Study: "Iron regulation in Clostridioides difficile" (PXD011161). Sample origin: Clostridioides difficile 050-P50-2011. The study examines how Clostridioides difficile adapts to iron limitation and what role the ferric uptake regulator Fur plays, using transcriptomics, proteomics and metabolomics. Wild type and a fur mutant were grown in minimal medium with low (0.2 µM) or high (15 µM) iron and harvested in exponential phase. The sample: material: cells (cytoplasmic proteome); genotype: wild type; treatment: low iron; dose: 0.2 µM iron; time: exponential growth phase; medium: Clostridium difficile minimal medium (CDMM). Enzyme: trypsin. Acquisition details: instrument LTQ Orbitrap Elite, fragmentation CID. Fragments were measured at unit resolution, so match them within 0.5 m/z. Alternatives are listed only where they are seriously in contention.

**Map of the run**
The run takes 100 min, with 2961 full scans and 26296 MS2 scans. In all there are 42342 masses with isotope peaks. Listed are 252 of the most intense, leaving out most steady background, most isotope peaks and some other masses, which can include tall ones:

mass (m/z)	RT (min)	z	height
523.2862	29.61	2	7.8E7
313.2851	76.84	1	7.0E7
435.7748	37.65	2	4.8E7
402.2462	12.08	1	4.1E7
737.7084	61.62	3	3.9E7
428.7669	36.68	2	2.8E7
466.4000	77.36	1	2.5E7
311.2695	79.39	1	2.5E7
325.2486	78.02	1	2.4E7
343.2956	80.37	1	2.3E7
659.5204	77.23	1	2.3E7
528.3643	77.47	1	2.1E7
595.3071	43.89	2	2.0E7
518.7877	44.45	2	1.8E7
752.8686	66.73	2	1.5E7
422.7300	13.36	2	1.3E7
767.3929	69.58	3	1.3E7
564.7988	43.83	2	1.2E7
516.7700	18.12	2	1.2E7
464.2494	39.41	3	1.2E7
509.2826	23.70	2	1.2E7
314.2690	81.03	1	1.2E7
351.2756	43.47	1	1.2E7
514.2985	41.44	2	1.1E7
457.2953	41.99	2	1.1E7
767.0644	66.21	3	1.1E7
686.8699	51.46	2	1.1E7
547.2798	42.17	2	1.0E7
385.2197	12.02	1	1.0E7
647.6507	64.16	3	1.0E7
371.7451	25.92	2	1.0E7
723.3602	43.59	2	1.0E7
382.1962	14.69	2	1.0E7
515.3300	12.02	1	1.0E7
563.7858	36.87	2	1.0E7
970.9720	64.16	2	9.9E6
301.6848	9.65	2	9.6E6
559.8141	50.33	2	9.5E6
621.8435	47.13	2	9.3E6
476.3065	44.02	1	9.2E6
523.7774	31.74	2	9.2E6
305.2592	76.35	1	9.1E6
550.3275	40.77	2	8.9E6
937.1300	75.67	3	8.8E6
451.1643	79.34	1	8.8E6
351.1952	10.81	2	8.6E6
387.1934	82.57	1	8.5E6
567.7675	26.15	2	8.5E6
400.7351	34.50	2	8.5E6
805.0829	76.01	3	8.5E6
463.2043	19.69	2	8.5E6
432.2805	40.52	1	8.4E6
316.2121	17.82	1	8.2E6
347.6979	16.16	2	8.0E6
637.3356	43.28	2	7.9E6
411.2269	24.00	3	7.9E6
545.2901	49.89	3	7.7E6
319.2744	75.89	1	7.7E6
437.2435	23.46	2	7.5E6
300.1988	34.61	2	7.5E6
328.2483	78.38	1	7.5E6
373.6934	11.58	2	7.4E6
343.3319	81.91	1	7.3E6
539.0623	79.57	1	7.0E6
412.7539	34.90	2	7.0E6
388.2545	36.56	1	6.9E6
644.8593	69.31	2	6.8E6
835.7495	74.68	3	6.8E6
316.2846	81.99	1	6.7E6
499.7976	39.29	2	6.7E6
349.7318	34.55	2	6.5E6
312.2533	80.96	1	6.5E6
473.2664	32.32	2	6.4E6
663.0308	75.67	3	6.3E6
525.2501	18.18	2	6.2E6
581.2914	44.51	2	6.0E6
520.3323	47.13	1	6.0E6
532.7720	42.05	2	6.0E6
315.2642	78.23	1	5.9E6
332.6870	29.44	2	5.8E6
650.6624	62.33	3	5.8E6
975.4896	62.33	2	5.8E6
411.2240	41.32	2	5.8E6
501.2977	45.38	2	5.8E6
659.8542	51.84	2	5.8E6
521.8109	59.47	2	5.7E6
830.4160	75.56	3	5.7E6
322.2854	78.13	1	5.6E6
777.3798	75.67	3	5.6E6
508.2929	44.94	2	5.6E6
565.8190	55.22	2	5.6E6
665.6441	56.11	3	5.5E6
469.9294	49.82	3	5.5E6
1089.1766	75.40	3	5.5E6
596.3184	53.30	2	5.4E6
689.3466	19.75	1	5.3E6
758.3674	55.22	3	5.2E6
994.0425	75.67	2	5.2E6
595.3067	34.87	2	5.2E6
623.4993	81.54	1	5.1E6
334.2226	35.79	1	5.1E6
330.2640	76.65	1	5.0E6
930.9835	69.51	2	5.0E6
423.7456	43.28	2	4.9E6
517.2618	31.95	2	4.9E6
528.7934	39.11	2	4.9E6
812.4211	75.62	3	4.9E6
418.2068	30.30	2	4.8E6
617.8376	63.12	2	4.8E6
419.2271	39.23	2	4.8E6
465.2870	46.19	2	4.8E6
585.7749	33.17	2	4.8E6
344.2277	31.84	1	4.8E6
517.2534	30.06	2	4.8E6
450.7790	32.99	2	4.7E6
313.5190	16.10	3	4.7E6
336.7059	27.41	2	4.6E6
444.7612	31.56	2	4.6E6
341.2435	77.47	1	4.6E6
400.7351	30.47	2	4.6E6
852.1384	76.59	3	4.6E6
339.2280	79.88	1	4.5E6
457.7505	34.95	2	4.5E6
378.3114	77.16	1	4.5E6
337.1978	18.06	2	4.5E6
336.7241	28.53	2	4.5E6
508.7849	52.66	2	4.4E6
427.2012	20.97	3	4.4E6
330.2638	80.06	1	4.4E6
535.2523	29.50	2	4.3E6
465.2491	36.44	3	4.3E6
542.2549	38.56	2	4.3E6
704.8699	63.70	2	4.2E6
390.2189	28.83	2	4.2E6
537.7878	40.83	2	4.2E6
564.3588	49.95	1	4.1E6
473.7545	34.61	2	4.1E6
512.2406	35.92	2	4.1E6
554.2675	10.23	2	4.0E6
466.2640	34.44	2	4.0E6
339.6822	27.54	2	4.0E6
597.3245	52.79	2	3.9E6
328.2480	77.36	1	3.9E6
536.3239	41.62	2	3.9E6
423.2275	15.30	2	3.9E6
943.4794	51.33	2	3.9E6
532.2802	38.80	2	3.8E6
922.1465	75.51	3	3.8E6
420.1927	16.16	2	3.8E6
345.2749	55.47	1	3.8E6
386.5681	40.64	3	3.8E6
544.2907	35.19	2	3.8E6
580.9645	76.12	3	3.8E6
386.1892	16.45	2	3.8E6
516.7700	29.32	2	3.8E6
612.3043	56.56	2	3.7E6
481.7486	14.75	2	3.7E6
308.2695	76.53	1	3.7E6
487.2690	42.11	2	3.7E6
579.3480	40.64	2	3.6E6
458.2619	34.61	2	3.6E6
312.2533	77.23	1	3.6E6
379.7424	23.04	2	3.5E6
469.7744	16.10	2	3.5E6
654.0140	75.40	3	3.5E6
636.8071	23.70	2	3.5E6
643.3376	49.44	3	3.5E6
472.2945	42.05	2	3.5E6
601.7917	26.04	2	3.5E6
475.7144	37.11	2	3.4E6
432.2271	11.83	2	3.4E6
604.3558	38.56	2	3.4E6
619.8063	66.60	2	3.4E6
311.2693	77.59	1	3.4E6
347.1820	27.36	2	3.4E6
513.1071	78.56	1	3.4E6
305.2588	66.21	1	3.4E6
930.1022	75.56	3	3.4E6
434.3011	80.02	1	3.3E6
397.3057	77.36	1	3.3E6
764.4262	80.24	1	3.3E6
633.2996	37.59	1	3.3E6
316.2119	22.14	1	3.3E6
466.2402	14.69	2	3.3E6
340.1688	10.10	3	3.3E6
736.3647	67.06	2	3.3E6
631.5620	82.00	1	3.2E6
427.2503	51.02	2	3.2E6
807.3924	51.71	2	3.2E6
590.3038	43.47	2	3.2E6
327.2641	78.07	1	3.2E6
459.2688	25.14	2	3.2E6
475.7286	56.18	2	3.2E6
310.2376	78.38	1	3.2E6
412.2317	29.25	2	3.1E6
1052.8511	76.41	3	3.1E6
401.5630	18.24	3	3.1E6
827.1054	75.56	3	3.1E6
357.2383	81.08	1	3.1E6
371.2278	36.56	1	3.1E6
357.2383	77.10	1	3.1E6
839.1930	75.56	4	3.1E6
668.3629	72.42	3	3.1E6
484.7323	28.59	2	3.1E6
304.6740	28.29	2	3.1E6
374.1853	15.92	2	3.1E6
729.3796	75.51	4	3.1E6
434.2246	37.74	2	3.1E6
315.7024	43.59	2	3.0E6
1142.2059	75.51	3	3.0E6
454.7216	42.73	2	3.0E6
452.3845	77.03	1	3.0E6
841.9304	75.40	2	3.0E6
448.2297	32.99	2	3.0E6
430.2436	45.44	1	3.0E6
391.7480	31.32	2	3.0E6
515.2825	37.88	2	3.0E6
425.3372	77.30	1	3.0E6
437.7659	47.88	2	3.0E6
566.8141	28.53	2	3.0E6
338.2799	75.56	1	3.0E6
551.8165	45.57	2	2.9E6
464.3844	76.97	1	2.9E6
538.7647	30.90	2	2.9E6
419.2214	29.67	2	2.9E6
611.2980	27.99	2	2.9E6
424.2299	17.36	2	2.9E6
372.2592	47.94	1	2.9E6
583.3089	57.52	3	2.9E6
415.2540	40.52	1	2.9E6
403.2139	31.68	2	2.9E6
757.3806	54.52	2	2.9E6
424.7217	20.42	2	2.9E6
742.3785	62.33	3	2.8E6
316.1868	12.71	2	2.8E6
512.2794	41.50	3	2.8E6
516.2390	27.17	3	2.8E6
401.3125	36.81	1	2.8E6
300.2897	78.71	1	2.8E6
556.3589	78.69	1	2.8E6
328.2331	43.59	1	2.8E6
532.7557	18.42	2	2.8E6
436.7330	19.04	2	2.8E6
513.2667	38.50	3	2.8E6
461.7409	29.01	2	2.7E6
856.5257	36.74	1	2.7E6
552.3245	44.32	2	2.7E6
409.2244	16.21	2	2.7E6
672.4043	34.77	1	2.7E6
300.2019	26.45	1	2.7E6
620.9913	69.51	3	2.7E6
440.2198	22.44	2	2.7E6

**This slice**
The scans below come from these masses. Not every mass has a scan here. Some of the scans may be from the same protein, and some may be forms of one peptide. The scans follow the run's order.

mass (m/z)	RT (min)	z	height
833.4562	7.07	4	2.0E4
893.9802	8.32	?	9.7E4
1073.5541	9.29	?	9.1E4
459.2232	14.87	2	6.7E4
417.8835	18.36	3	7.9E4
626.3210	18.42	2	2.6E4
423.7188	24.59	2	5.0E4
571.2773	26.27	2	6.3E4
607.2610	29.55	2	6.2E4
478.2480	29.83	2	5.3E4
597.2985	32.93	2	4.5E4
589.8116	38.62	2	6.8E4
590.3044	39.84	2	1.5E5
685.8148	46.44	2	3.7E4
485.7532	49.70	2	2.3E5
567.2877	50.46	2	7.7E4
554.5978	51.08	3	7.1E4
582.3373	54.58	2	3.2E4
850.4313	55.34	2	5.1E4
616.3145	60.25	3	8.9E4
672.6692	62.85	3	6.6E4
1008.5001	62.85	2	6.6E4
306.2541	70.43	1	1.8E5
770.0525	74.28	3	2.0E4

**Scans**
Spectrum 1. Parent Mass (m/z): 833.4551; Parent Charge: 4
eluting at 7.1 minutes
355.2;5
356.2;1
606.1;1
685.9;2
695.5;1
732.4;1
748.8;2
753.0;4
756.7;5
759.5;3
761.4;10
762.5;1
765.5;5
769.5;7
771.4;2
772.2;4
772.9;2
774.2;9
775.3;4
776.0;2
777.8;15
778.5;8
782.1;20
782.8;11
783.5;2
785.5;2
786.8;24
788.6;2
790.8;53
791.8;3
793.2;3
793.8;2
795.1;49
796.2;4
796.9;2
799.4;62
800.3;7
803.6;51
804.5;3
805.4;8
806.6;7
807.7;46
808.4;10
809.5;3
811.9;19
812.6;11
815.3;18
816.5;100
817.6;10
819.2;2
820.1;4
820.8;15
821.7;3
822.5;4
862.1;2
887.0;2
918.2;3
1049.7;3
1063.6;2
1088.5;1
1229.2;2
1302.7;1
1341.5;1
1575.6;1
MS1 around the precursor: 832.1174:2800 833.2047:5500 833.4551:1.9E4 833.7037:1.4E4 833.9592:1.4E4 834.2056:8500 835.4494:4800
Identified fragments: nothing assigned
Call: no confident match

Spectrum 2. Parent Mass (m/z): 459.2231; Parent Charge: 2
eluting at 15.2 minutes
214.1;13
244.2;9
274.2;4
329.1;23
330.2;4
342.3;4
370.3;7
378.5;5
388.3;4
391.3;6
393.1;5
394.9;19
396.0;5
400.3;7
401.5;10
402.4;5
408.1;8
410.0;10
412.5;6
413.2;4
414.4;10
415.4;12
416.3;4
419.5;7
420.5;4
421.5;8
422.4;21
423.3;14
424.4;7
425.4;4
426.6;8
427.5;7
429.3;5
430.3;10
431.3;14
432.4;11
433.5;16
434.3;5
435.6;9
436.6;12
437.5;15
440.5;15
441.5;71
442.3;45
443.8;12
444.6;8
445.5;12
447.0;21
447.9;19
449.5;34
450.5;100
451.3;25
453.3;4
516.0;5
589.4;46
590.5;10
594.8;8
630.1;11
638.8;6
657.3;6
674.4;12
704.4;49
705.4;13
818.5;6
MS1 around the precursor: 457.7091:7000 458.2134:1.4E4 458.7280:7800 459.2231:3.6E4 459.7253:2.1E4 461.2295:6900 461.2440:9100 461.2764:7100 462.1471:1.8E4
Identified fragments: 244.2 (y2), 391.3 (y3), 589.4 (y5), 704.4 (y6), 818.5 (y7), 410.0 (y7 2+), 214.1 (b2), 329.1 (b3), 674.4 (b6), 657.3 (b6-NH3), 450.5 (precursor-H2O 2+), 590.5 (y5 M+1), 705.4 (y6 M+1)
Call: VNDPTM[+15.9949]PK (secure)
Protein: Uncharacterized vancomycin resistance protein (KRM00_000692, A0A9Q7WTC0)

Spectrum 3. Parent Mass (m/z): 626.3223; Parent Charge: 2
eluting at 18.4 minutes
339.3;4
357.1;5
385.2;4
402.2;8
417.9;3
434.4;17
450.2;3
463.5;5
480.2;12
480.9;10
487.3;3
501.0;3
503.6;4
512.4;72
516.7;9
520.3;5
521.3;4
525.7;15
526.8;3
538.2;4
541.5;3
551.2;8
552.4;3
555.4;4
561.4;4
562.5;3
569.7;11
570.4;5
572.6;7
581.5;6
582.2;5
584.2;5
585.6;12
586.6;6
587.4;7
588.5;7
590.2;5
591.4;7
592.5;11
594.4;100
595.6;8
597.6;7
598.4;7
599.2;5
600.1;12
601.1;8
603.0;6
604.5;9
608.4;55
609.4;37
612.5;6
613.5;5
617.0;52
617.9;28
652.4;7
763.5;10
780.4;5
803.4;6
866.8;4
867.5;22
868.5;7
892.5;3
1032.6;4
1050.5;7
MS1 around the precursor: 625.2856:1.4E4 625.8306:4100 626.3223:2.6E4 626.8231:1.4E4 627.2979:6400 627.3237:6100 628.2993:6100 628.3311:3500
Identified fragments: 450.2 (y3), 551.2 (y4), 652.4 (y5), 780.4 (y6), 867.5 (y7), 434.4 (y7 2+), 512.4 (y9 2+), 569.7 (y10 2+), 385.2 (b4), 600.1 (b6), 763.5 (y6-NH3), 582.2 (b6-H2O), 357.1 (a4), 617.0 (precursor-H2O 2+), 552.4 (y4 M+1), 868.5 (y7 M+1)
Call: LDGVSQTTM[+15.9949]KR (probable)
Protein: Uncharacterized vancomycin resistance protein (KRM00_000692, A0A9Q7WTC0)

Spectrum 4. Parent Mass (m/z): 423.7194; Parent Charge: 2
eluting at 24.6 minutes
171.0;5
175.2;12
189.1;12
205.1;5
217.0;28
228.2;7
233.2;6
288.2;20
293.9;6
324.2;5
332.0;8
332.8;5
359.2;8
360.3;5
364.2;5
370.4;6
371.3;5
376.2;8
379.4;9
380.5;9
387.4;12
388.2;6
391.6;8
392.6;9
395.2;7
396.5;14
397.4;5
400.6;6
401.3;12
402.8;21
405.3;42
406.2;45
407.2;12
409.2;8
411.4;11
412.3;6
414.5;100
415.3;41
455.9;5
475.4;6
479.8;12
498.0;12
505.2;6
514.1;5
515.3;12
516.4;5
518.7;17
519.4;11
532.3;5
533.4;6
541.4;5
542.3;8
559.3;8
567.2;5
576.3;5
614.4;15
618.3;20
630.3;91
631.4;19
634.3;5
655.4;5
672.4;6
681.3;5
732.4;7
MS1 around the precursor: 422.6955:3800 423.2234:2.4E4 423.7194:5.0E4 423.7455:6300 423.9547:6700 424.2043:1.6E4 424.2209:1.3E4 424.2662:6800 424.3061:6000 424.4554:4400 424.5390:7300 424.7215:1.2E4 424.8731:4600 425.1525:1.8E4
Identified fragments: 175.2 (y1), 288.2 (y2), 630.3 (y6), 359.2 (y7 2+), 217.0 (b2), 559.3 (b6), 672.4 (b7), 189.1 (a2), 414.5 (precursor-H2O 2+), 631.4 (y6 M+1)
Call: ESGADVLR (uncertain)
Protein: 3-deoxy-7-phosphoheptulonate synthase (aroF_3, A0AB74QD99), if the peptide is right

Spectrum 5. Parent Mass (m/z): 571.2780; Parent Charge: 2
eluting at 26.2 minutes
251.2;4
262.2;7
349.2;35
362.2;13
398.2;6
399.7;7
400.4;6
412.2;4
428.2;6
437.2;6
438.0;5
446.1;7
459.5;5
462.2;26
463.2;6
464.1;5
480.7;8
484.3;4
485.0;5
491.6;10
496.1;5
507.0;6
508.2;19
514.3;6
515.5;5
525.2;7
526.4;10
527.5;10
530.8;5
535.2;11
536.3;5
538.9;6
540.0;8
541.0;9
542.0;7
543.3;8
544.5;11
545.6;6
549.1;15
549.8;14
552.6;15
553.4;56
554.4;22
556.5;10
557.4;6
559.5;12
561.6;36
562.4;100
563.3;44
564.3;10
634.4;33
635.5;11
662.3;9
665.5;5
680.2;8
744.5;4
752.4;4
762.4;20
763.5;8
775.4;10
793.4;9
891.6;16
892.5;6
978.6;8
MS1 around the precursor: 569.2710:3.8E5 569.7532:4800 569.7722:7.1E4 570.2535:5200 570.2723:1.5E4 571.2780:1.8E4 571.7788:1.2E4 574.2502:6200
Identified fragments: 262.2 (y2), 349.2 (y3), 462.2 (y4), 563.3 (y5), 634.4 (y6), 762.4 (y7), 891.6 (y8), 978.6 (y9), 251.2 (b2), 508.2 (b4), 680.2 (b6), 793.4 (b7), 362.2 (b3-H2O), 662.3 (b6-H2O), 775.4 (b7-H2O), 562.4 (precursor-H2O 2+), 463.2 (y4 M+1), 564.3 (y5 M+1), 635.5 (y6 M+1), 763.5 (y7 M+1), 892.5 (y8 M+1)
Call: YSEQATLSSR (secure)
Protein: Peptidase (KRQ00_002771, A0A9P3TWQ1)

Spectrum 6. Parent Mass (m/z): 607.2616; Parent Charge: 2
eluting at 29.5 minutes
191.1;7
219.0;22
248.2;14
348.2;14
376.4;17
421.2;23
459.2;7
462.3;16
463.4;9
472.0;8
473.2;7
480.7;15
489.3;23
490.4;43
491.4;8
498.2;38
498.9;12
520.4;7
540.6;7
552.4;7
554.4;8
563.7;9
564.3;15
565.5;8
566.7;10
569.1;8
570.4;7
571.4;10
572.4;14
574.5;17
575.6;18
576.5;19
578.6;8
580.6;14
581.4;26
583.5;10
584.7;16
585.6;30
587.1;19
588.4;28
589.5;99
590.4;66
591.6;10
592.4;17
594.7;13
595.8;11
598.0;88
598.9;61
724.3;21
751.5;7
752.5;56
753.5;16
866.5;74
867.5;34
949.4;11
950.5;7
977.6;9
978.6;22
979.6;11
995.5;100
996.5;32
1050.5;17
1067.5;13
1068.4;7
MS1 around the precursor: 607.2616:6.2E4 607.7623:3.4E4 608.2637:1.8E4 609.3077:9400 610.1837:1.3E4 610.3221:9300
Identified fragments: 248.2 (y2), 376.4 (y3), 490.4 (y4), 752.5 (y6), 866.5 (y7), 995.5 (y8), 498.2 (y8 2+), 219.0 (b2), 348.2 (b3), 462.3 (b4), 724.3 (b6), 1067.5 (b9), 949.4 (b8-NH3), 1050.5 (b9-NH3), 191.1 (a2), 598.0 (precursor-H2O 2+), 491.4 (y4 M+1), 753.5 (y6 M+1), 867.5 (y7 M+1), 950.5 (b8-NH3 M+1), 996.5 (y8 M+1), 1068.4 (b9 M+1)
Call: SMENFDNQTK (secure)
Protein: Uncharacterized vancomycin resistance protein (KRM00_000692, A0A9Q7WTC0)

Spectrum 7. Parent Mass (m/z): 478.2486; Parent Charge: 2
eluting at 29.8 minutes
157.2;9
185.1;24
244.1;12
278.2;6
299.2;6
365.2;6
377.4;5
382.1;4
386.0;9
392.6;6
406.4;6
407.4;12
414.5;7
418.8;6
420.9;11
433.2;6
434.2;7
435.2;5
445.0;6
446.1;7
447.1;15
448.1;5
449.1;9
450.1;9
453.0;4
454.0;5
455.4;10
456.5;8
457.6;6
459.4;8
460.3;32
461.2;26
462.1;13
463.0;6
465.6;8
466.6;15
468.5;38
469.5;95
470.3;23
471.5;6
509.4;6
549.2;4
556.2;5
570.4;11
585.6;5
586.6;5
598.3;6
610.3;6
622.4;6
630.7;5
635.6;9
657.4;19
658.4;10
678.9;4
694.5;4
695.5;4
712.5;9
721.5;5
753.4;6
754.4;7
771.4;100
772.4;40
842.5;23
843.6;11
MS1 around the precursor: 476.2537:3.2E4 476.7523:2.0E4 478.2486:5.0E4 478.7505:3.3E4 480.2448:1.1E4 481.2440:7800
Identified fragments: 244.1 (y2), 407.4 (y3), 570.4 (y4), 657.4 (y5), 771.4 (y6), 842.5 (y7), 185.1 (b2), 299.2 (b3), 712.5 (b6), 753.4 (y6-H2O), 754.4 (y6-NH3), 694.5 (b6-H2O), 695.5 (b6-NH3), 157.2 (a2), 469.5 (precursor-H2O 2+), 658.4 (y5 M+1), 772.4 (y6 M+1), 843.6 (y7 M+1)
Call: IANSYYPK (secure)
Protein: Uncharacterized vancomycin resistance protein (KRM00_000692, A0A9Q7WTC0)

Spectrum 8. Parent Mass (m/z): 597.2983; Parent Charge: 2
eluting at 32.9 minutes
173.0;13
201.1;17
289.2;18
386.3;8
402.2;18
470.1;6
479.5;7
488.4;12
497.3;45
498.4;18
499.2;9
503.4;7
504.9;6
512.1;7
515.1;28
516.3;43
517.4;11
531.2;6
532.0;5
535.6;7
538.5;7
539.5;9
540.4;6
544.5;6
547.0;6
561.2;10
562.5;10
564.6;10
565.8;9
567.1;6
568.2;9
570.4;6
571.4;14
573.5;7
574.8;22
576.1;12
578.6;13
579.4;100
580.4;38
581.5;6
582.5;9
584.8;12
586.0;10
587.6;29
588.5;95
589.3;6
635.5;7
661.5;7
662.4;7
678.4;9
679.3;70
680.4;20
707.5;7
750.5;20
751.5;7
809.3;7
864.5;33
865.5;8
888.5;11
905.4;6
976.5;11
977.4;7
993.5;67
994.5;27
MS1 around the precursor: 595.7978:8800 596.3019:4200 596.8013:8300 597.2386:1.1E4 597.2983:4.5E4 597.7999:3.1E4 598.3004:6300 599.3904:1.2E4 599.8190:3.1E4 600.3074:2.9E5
Identified fragments: 289.2 (y2), 402.2 (y3), 516.3 (y4), 679.3 (y5), 750.5 (y6), 864.5 (y7), 993.5 (y8), 497.3 (y8 2+), 547.0 (y9 2+), 201.1 (b2), 515.1 (b5), 678.4 (b6), 905.4 (b8), 488.4 (y8-H2O 2+), 888.5 (b8-NH3), 173.0 (a2), 588.5 (precursor-H2O 2+), 517.4 (y4 M+1), 680.4 (y5 M+1), 751.5 (y6 M+1), 865.5 (y7 M+1), 994.5 (y8 M+1)
Call: TVENAYNLNR (secure)
Protein: Uncharacterized vancomycin resistance protein (KRM00_000692, A0A9Q7WTC0)

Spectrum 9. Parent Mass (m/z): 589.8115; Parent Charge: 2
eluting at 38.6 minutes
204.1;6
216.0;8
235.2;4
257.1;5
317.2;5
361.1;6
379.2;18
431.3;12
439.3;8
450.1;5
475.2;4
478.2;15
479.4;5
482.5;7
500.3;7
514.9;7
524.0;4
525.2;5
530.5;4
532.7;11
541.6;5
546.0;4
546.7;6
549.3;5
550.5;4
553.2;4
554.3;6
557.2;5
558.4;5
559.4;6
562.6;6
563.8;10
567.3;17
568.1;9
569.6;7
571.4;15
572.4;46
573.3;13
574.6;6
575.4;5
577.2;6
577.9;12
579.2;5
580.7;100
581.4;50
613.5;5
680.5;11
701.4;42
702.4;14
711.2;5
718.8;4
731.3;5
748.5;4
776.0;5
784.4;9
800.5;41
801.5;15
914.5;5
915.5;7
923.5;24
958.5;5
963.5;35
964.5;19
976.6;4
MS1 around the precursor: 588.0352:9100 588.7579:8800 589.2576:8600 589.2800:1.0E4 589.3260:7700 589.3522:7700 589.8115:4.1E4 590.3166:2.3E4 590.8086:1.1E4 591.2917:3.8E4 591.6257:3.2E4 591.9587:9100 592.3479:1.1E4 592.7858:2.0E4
Identified fragments: 204.1 (y2), 317.2 (y3), 431.3 (y4), 701.4 (y7), 800.5 (y8), 963.5 (y9), 216.0 (b2), 379.2 (b3), 478.2 (b4), 748.5 (b7), 361.1 (b3-H2O), 575.4 (b5-NH3), 731.3 (b7-NH3), 958.5 (b9-NH3), 580.7 (precursor-H2O 2+), 479.4 (b4 M+1), 702.4 (y7 M+1), 801.5 (y8 M+1), 964.5 (y9 M+1)
Call: NTYVNGVNIGK (secure)
Protein: Uncharacterized vancomycin resistance protein (KRM00_000692, A0A9Q7WTC0)

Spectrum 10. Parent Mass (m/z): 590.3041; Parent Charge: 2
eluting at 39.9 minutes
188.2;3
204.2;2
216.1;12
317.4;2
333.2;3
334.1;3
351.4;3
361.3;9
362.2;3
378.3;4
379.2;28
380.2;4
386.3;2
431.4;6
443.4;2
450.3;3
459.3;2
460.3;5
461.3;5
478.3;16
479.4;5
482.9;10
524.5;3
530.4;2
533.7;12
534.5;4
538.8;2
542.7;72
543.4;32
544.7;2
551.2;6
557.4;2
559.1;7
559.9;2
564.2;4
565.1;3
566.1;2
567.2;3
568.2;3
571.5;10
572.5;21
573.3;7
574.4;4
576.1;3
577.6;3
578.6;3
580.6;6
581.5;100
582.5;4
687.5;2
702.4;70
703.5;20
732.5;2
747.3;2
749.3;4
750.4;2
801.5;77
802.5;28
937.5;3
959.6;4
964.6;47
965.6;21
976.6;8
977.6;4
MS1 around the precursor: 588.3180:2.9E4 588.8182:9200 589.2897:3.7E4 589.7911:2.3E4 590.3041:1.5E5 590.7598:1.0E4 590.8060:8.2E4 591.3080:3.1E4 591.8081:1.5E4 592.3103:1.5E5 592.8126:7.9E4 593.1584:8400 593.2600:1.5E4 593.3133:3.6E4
Identified fragments: 204.2 (y2), 317.4 (y3), 702.4 (y7), 801.5 (y8), 964.6 (y9), 482.9 (y9 2+), 533.7 (y10 2+), 216.1 (b2), 379.2 (b3), 478.3 (b4), 976.6 (b9), 571.5 (y6-NH3), 361.3 (b3-H2O), 460.3 (b4-H2O), 959.6 (b9-NH3), 188.2 (a2), 450.3 (a4), 581.5 (precursor-H2O 2+), 380.2 (b3 M+1), 479.4 (b4 M+1), 703.5 (y7 M+1), 802.5 (y8 M+1), 965.6 (y9 M+1), 977.6 (b9 M+1)
Call: NTYVNGVDIGK (secure)
Protein: Uncharacterized vancomycin resistance protein (KRM00_000692, A0A9Q7WTC0) (or a close relative)

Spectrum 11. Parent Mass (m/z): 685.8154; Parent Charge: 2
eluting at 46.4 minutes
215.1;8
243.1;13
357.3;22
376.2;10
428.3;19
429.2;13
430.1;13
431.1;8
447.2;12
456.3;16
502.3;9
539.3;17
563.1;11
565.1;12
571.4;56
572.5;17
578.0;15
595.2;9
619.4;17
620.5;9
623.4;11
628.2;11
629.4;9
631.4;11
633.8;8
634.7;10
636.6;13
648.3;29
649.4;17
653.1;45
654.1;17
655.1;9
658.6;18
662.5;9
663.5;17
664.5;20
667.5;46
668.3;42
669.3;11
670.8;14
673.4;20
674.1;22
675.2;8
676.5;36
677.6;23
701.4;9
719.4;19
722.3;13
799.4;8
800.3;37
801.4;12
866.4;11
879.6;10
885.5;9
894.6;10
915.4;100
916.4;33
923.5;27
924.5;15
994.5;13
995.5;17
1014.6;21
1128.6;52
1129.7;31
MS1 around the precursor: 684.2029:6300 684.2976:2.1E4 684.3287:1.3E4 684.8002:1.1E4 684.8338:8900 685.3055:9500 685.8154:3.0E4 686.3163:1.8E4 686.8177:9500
Identified fragments: 376.2 (y3), 539.3 (y4), 800.3 (y6), 915.4 (y7), 1014.6 (y8), 1128.6 (y9), 565.1 (y9 2+), 243.1 (b2), 357.3 (b3), 456.3 (b4), 571.4 (b5), 995.5 (b8), 701.4 (b6-NH3), 215.1 (a2), 428.3 (a4), 676.5 (precursor-H2O 2+), 572.5 (b5 M+1), 801.4 (y6 M+1), 916.4 (y7 M+1), 1129.7 (y9 M+1)
Call: LENVDFNYNDK (secure)
Protein: Uncharacterized vancomycin resistance protein (KRM00_000692, A0A9Q7WTC0)

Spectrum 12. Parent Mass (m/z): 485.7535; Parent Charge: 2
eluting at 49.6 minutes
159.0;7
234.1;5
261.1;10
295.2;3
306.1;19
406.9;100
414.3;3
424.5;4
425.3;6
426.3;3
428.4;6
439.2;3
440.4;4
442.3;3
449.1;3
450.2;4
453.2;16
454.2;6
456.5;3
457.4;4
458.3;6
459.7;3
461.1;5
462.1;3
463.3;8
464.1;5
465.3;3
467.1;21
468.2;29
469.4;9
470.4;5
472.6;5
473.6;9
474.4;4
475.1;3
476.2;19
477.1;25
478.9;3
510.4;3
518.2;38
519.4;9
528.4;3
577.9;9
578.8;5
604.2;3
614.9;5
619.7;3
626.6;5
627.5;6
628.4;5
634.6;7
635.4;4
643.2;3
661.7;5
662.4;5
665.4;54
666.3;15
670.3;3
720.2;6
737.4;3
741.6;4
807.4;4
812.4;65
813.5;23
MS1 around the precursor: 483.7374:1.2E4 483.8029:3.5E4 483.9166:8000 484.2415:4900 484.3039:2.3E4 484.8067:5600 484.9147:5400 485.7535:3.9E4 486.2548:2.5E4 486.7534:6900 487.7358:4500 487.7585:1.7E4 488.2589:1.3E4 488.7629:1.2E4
Identified fragments: 234.1 (y2), 518.2 (y5), 665.4 (y6), 812.4 (y7), 406.9 (y7 2+), 159.0 (b2), 306.1 (b3), 453.2 (b4), 737.4 (b7), 807.4 (b8-NH3), 477.1 (precursor-H2O 2+), 454.2 (b4 M+1), 519.4 (y5 M+1), 666.3 (y6 M+1), 813.5 (y7 M+1)
Call: SAFFGNLSK (secure)
Protein: Uncharacterized vancomycin resistance protein (KRM00_000692, A0A9Q7WTC0)

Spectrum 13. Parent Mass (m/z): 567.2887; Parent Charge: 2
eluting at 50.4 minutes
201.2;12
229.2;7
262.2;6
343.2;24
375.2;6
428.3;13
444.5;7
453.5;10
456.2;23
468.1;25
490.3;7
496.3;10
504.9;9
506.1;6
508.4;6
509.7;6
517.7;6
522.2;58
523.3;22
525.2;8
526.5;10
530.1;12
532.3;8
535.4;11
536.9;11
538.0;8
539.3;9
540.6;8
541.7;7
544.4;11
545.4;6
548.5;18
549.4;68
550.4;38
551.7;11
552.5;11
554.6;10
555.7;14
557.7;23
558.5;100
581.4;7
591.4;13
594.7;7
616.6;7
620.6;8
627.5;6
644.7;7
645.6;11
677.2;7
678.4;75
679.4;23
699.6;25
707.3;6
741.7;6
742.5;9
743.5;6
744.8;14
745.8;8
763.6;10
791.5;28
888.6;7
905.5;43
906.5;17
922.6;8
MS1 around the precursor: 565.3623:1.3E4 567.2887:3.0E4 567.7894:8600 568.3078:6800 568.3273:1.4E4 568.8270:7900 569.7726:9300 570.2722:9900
Identified fragments: 262.2 (y2), 375.2 (y3), 490.3 (y4), 591.4 (y5), 678.4 (y6), 791.5 (y7), 905.5 (y8), 453.5 (y8 2+), 229.2 (b2), 343.2 (b3), 456.2 (b4), 201.2 (a2), 428.3 (a4), 558.5 (precursor-H2O 2+), 679.4 (y6 M+1), 906.5 (y8 M+1)
Call: DLNLSTDLDK (secure)
Protein: Uncharacterized vancomycin resistance protein (KRM00_000692, A0A9Q7WTC0)

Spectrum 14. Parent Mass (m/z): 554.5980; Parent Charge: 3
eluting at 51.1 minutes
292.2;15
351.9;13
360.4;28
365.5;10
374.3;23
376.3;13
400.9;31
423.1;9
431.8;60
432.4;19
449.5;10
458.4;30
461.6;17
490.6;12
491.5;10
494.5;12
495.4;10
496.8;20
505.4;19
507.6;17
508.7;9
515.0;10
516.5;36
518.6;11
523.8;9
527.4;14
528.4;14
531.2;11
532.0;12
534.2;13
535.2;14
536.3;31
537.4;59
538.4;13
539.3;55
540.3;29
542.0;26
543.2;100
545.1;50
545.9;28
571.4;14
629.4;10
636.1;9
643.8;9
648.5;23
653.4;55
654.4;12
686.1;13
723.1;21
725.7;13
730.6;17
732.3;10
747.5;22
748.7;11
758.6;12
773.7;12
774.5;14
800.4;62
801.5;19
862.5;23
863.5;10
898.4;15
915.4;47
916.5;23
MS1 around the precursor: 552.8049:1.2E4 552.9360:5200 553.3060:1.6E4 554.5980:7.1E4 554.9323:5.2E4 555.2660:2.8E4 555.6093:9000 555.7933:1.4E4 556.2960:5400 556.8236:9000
Against scan 11, this peptide measures about 291.16 Da heavier. Shared peaks include scan 11's y3, y4, y6 and y7. Moved by the same mass: that scan's b3 to 648.5 (b5 here), b4 to 747.5 (b6 here), b5 to 862.5 (b7 here).
Identified fragments: 376.3 (y3), 539.3 (y4), 653.4 (y5), 800.4 (y6), 400.9 (y6 2+), 915.4 (y7), 458.4 (y7 2+), 629.4 (y10 2+), 686.1 (y11 2+), 292.2 (b2), 648.5 (b5), 747.5 (b6), 374.3 (b6 2+), 862.5 (b7), 431.8 (b7 2+), 505.4 (b8 2+), 643.8 (b10 2+), 758.6 (b12 2+), 654.4 (y5 M+1), 748.7 (b6 M+1), 801.5 (y6 M+1), 863.5 (b7 M+1), 916.5 (y7 M+1)
Call: YKLENVDFNYNDK (secure)
Protein: Uncharacterized vancomycin resistance protein (KRM00_000692, A0A9Q7WTC0)

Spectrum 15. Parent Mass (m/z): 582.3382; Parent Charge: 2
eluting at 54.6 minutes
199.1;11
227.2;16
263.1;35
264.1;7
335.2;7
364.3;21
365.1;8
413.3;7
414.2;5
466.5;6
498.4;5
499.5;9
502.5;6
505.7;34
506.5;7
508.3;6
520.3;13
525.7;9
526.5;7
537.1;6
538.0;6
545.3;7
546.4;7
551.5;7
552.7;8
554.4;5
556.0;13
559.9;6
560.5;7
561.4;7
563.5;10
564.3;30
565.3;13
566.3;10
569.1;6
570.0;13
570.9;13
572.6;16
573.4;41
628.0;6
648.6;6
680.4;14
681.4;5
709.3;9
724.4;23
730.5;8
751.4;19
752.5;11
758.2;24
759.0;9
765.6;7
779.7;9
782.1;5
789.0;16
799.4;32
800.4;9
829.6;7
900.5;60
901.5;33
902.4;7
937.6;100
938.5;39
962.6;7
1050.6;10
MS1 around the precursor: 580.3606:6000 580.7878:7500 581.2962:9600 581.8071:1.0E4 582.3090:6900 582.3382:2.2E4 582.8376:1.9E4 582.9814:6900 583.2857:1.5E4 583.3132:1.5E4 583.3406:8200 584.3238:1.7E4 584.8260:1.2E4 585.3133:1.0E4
Identified fragments: 335.2 (y3), 680.4 (y6), 751.4 (y7), 937.6 (y9), 1050.6 (y10), 227.2 (b2), 413.3 (b4), 730.5 (b7), 829.6 (b8), 564.3 (y5-NH3), 199.1 (a2), 573.4 (precursor-H2O 2+), 681.4 (y6 M+1), 752.5 (y7 M+1), 938.5 (y9 M+1)
Call: ILGEAVFVTSK (secure)
Protein: NimC/NimA family protein (SAMEA1710456_03372, A0AAX3H4G0)

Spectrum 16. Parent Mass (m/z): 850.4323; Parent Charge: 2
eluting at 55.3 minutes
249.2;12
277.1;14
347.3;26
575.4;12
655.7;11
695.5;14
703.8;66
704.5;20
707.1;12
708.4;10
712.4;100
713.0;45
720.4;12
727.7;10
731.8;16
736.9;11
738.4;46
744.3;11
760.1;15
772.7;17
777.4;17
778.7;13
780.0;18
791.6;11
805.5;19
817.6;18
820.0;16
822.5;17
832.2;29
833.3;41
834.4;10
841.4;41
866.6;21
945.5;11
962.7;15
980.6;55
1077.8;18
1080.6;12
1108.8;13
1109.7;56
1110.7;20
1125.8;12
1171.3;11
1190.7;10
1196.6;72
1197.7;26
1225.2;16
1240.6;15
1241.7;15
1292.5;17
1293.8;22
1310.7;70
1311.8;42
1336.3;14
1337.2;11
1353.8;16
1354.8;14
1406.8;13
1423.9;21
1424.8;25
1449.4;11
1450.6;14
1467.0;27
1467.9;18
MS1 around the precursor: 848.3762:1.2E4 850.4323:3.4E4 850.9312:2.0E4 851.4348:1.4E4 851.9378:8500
Identified fragments: 347.3 (y3), 575.4 (y5), 738.4 (y6), 866.6 (y7), 980.6 (y8), 1109.7 (y9), 1196.6 (y10), 1310.7 (y11), 1423.9 (y12), 712.4 (y12 2+), 277.1 (b2), 720.4 (b6), 1125.8 (b9), 1240.6 (b10), 1353.8 (b11), 1467.0 (b12), 1406.8 (y12-NH3), 945.5 (b8-NH3), 249.2 (a2), 962.7 (b8 or y8-H2O), 841.4 (precursor-H2O 2+), 1110.7 (y9 M+1), 1197.7 (y10 M+1), 1311.8 (y11 M+1), 1354.8 (b11 M+1), 1467.9 (b12 M+1)
Call: YIINSENQYDIISK (secure)
Protein: Peptidase (KRQ00_002771, A0A9P3TWQ1)

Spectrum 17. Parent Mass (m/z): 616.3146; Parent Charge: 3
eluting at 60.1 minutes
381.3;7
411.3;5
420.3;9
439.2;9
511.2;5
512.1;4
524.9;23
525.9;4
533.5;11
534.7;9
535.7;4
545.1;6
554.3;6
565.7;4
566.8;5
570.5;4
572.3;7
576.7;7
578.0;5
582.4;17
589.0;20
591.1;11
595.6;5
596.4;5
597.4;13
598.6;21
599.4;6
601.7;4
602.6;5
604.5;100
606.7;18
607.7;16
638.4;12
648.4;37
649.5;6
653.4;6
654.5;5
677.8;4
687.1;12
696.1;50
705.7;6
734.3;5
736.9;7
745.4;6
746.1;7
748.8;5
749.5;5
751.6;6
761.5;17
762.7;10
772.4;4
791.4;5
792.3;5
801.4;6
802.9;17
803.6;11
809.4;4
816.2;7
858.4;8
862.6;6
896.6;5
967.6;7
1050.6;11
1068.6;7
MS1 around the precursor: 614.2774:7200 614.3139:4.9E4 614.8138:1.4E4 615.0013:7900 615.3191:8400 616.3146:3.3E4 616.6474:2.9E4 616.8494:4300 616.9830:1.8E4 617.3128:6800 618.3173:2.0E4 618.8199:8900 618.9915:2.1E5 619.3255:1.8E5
Identified fragments: 420.3 (y4), 533.5 (y5), 648.4 (y6), 761.5 (y7), 862.6 (y8), 524.9 (y10 2+), 589.0 (y11 2+), 638.4 (y12 2+), 696.1 (y13 2+), 802.9 (y15 2+), 572.3 (b5), 687.1 (y13-H2O 2+), 439.2 (b4-H2O), 554.3 (b5-H2O), 653.4 (b6-H2O), 649.5 (y6 M+1), 762.7 (y7 M+1)
Call: EIDVDVKDATLDISGEK (secure)
Protein: Uncharacterized vancomycin resistance protein (KRM00_000692, A0A9Q7WTC0)

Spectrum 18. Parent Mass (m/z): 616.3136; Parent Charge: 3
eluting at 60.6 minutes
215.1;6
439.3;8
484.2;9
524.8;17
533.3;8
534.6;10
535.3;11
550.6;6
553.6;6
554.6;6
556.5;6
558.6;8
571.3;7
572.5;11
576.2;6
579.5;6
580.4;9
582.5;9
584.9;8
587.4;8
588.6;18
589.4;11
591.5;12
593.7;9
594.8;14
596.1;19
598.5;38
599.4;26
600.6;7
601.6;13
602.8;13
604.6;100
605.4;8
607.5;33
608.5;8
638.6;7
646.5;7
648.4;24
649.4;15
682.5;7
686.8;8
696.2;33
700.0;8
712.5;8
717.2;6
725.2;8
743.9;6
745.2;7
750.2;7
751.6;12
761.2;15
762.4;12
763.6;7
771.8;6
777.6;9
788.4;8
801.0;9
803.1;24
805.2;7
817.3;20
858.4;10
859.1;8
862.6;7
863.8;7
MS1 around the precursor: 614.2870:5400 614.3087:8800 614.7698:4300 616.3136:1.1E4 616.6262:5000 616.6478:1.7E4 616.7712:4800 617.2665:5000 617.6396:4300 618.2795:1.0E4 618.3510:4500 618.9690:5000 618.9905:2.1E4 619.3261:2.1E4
Same precursor as scan 17 and at about the same time. Recurring here: that scan's y5, y6, y8, y10 2+, y12 2+, y13 2+ and y15 2+.
Identified fragments: 533.3 (y5), 648.4 (y6), 862.6 (y8), 524.8 (y10 2+), 638.6 (y12 2+), 696.2 (y13 2+), 803.1 (y15 2+), 439.3 (b4-H2O), 591.5 (b11-H2O 2+), 777.6 (b15-H2O 2+), 215.1 (a2)
Call: EIDVDVKDATLDISGEK (secure)
Protein: Uncharacterized vancomycin resistance protein (KRM00_000692, A0A9Q7WTC0)

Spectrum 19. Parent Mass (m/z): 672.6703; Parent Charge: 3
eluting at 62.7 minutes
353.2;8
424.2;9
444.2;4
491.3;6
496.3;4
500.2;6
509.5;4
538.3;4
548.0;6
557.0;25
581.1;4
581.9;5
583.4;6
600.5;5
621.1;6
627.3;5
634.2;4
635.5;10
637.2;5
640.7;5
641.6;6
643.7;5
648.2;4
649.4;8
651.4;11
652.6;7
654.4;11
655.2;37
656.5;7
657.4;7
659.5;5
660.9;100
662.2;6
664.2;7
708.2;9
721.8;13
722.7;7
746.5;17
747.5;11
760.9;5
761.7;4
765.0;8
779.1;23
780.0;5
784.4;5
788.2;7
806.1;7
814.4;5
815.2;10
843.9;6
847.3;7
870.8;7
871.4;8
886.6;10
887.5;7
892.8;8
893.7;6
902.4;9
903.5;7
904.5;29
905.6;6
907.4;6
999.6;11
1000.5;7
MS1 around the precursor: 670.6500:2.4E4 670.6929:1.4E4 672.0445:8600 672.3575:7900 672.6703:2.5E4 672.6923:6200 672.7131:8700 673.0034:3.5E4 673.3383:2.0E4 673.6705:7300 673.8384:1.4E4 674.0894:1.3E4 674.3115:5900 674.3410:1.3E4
Identified fragments: 496.3 (y4), 583.4 (y5), 746.5 (y6), 904.5 (y8), 509.5 (y9 2+), 784.4 (b7), 999.6 (b9), 557.0 (b10 2+), 886.6 (y8-H2O), 779.1 (y14-H2O 2+), 353.2 (b3-H2O), 538.3 (b5-H2O), 651.4 (b6-H2O), 424.2 (b4-H2O or y7 2+), 905.6 (y8 M+1), 1000.5 (b9 M+1)
Call: EQLANIDTNLGTYSTTFK (probable)
Protein: Uncharacterized vancomycin resistance protein (KRM00_000692, A0A9Q7WTC0)

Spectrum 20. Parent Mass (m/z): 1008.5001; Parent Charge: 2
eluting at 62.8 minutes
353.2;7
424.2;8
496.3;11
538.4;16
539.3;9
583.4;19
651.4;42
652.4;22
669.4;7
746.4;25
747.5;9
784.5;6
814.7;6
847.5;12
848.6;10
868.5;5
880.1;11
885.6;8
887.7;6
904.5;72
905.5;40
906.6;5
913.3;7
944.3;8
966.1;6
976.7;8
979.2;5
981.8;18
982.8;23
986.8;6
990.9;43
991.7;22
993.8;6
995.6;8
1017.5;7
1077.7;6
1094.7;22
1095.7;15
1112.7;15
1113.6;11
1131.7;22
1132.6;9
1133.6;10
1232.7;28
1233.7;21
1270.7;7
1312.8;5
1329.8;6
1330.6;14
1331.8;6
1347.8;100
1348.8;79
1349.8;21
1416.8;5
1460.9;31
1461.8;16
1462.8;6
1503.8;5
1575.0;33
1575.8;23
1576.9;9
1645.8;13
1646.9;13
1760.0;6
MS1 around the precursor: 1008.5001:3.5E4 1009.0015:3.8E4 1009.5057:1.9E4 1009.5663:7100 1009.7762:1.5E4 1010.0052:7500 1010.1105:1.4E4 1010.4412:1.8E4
Same neutral mass as scan 19, in a different charge state and at about the same time. Shared peaks include scan 19's b7, y4, y5, y6 and y8.
Identified fragments: 496.3 (y4), 583.4 (y5), 746.4 (y6), 847.5 (y7), 904.5 (y8), 1017.5 (y9), 1131.7 (y10), 1232.7 (y11), 1347.8 (y12), 1460.9 (y13), 1575.0 (y14), 1645.8 (y15), 880.1 (y16 2+), 944.3 (y17 2+), 669.4 (b6), 784.5 (b7), 885.6 (b8), 1112.7 (b10), 1270.7 (b12), 1329.8 (y12-H2O), 1330.6 (y12-NH3), 814.7 (y15-H2O 2+), 353.2 (b3-H2O), 424.2 (b4-H2O), 538.4 (b5-H2O), 651.4 (b6-H2O), 868.5 (b8-NH3), 1094.7 (b10-H2O), 1416.8 (b13-NH3), 1503.8 (b14-NH3), 747.5 (y6 M+1), 905.5 (y8 M+1), 1095.7 (b10-H2O M+1), 1132.6 (y10 M+1), 1233.7 (y11 M+1), 1331.8 (y12-NH3 M+1), 1348.8 (y12 M+1), 1461.8 (y13 M+1), 1575.8 (y14 M+1), 1646.9 (y15 M+1)
Call: EQLANIDTNLGTYSTTFK (secure)
Protein: Uncharacterized vancomycin resistance protein (KRM00_000692, A0A9Q7WTC0)

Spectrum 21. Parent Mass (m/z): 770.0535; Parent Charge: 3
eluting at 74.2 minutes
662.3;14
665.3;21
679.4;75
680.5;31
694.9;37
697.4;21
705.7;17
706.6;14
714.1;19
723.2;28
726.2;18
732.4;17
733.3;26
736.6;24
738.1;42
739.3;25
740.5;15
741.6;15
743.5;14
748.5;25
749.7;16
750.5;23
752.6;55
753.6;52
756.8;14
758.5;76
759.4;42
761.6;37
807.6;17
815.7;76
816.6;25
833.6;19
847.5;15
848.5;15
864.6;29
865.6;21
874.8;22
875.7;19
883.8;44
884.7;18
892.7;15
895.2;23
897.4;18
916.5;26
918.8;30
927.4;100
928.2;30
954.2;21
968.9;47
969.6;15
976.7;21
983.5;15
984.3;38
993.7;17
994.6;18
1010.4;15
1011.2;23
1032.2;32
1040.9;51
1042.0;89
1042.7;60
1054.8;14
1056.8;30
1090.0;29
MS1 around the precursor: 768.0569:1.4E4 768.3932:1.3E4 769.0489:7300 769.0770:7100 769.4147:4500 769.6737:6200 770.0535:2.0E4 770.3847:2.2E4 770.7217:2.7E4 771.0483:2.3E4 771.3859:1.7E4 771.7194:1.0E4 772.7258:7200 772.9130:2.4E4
Compared with scan 8, the neutral mass is about 1114.56 Da heavier. The peaks in common include scan 8's y5, y6, y7 and y8.
Identified fragments: 679.4 (y5), 750.5 (y6), 864.6 (y7), 993.7 (y8), 883.8 (y15 2+), 927.4 (y16 2+), 983.5 (y17 2+), 1040.9 (y18 2+), 815.7 (b15 2+), 954.2 (b17 2+), 680.5 (y5 M+1)
Call: DLNLSTDLDKTVENAYNLNR (secure)
Protein: Uncharacterized vancomycin resistance protein (KRM00_000692, A0A9Q7WTC0)

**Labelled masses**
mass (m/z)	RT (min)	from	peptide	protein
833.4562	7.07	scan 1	unlabelled	-
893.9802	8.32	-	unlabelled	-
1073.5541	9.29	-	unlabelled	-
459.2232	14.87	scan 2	VNDPTM[+15.9949]PK	Uncharacterized vancomycin resistance protein (A0A9Q7WTC0)
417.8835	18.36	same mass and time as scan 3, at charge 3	LDGVSQTTM[+15.9949]KR	Uncharacterized vancomycin resistance protein (A0A9Q7WTC0)
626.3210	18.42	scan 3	LDGVSQTTM[+15.9949]KR	Uncharacterized vancomycin resistance protein (A0A9Q7WTC0)
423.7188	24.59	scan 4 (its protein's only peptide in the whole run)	ESGADVLR (uncertain)	3-deoxy-7-phosphoheptulonate synthase (A0AB74QD99), if the peptide is right (rests on one peptide)
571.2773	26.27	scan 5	YSEQATLSSR	Peptidase (A0A9P3TWQ1)
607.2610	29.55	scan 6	SMENFDNQTK	Uncharacterized vancomycin resistance protein (A0A9Q7WTC0)
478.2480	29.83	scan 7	IANSYYPK	Uncharacterized vancomycin resistance protein (A0A9Q7WTC0)
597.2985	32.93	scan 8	TVENAYNLNR	Uncharacterized vancomycin resistance protein (A0A9Q7WTC0)
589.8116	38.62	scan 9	NTYVNGVNIGK	Uncharacterized vancomycin resistance protein (A0A9Q7WTC0)
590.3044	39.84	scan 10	NTYVNGVDIGK	Uncharacterized vancomycin resistance protein (A0A9Q7WTC0) (or a close relative)
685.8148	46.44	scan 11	LENVDFNYNDK	Uncharacterized vancomycin resistance protein (A0A9Q7WTC0)
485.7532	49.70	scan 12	SAFFGNLSK	Uncharacterized vancomycin resistance protein (A0A9Q7WTC0)
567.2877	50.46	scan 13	DLNLSTDLDK	Uncharacterized vancomycin resistance protein (A0A9Q7WTC0)
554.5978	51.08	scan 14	YKLENVDFNYNDK	Uncharacterized vancomycin resistance protein (A0A9Q7WTC0)
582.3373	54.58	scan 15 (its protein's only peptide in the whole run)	ILGEAVFVTSK	NimC/NimA family protein (A0AAX3H4G0) (rests on one peptide)
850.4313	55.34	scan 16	YIINSENQYDIISK	Peptidase (A0A9P3TWQ1)
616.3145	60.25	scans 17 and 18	EIDVDVKDATLDISGEK	Uncharacterized vancomycin resistance protein (A0A9Q7WTC0)
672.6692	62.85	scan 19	EQLANIDTNLGTYSTTFK	Uncharacterized vancomycin resistance protein (A0A9Q7WTC0)
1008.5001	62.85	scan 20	EQLANIDTNLGTYSTTFK	Uncharacterized vancomycin resistance protein (A0A9Q7WTC0)
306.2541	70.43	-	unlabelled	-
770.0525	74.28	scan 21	DLNLSTDLDKTVENAYNLNR	Uncharacterized vancomycin resistance protein (A0A9Q7WTC0)

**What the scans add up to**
- Scans 2, 3, 6, 7, 8, 9, 10, 11, 12, 13, 14, 17, 18, 19, 20 and 21: 14 peptides of Uncharacterized vancomycin resistance protein (KRM00_000692, A0A9Q7WTC0). These scans cover residues 38-48, 62-74, 82-101, 103-111, 144-160, 177-186, 206-223, 372-390 and 424-431 of its 489 residues. 1 of the peptides could also come from a close relative.
- Scans 5 and 16: 2 peptides of Peptidase (KRQ00_002771, A0A9P3TWQ1). These scans cover residues 173-186 and 254-263 of its 354 residues.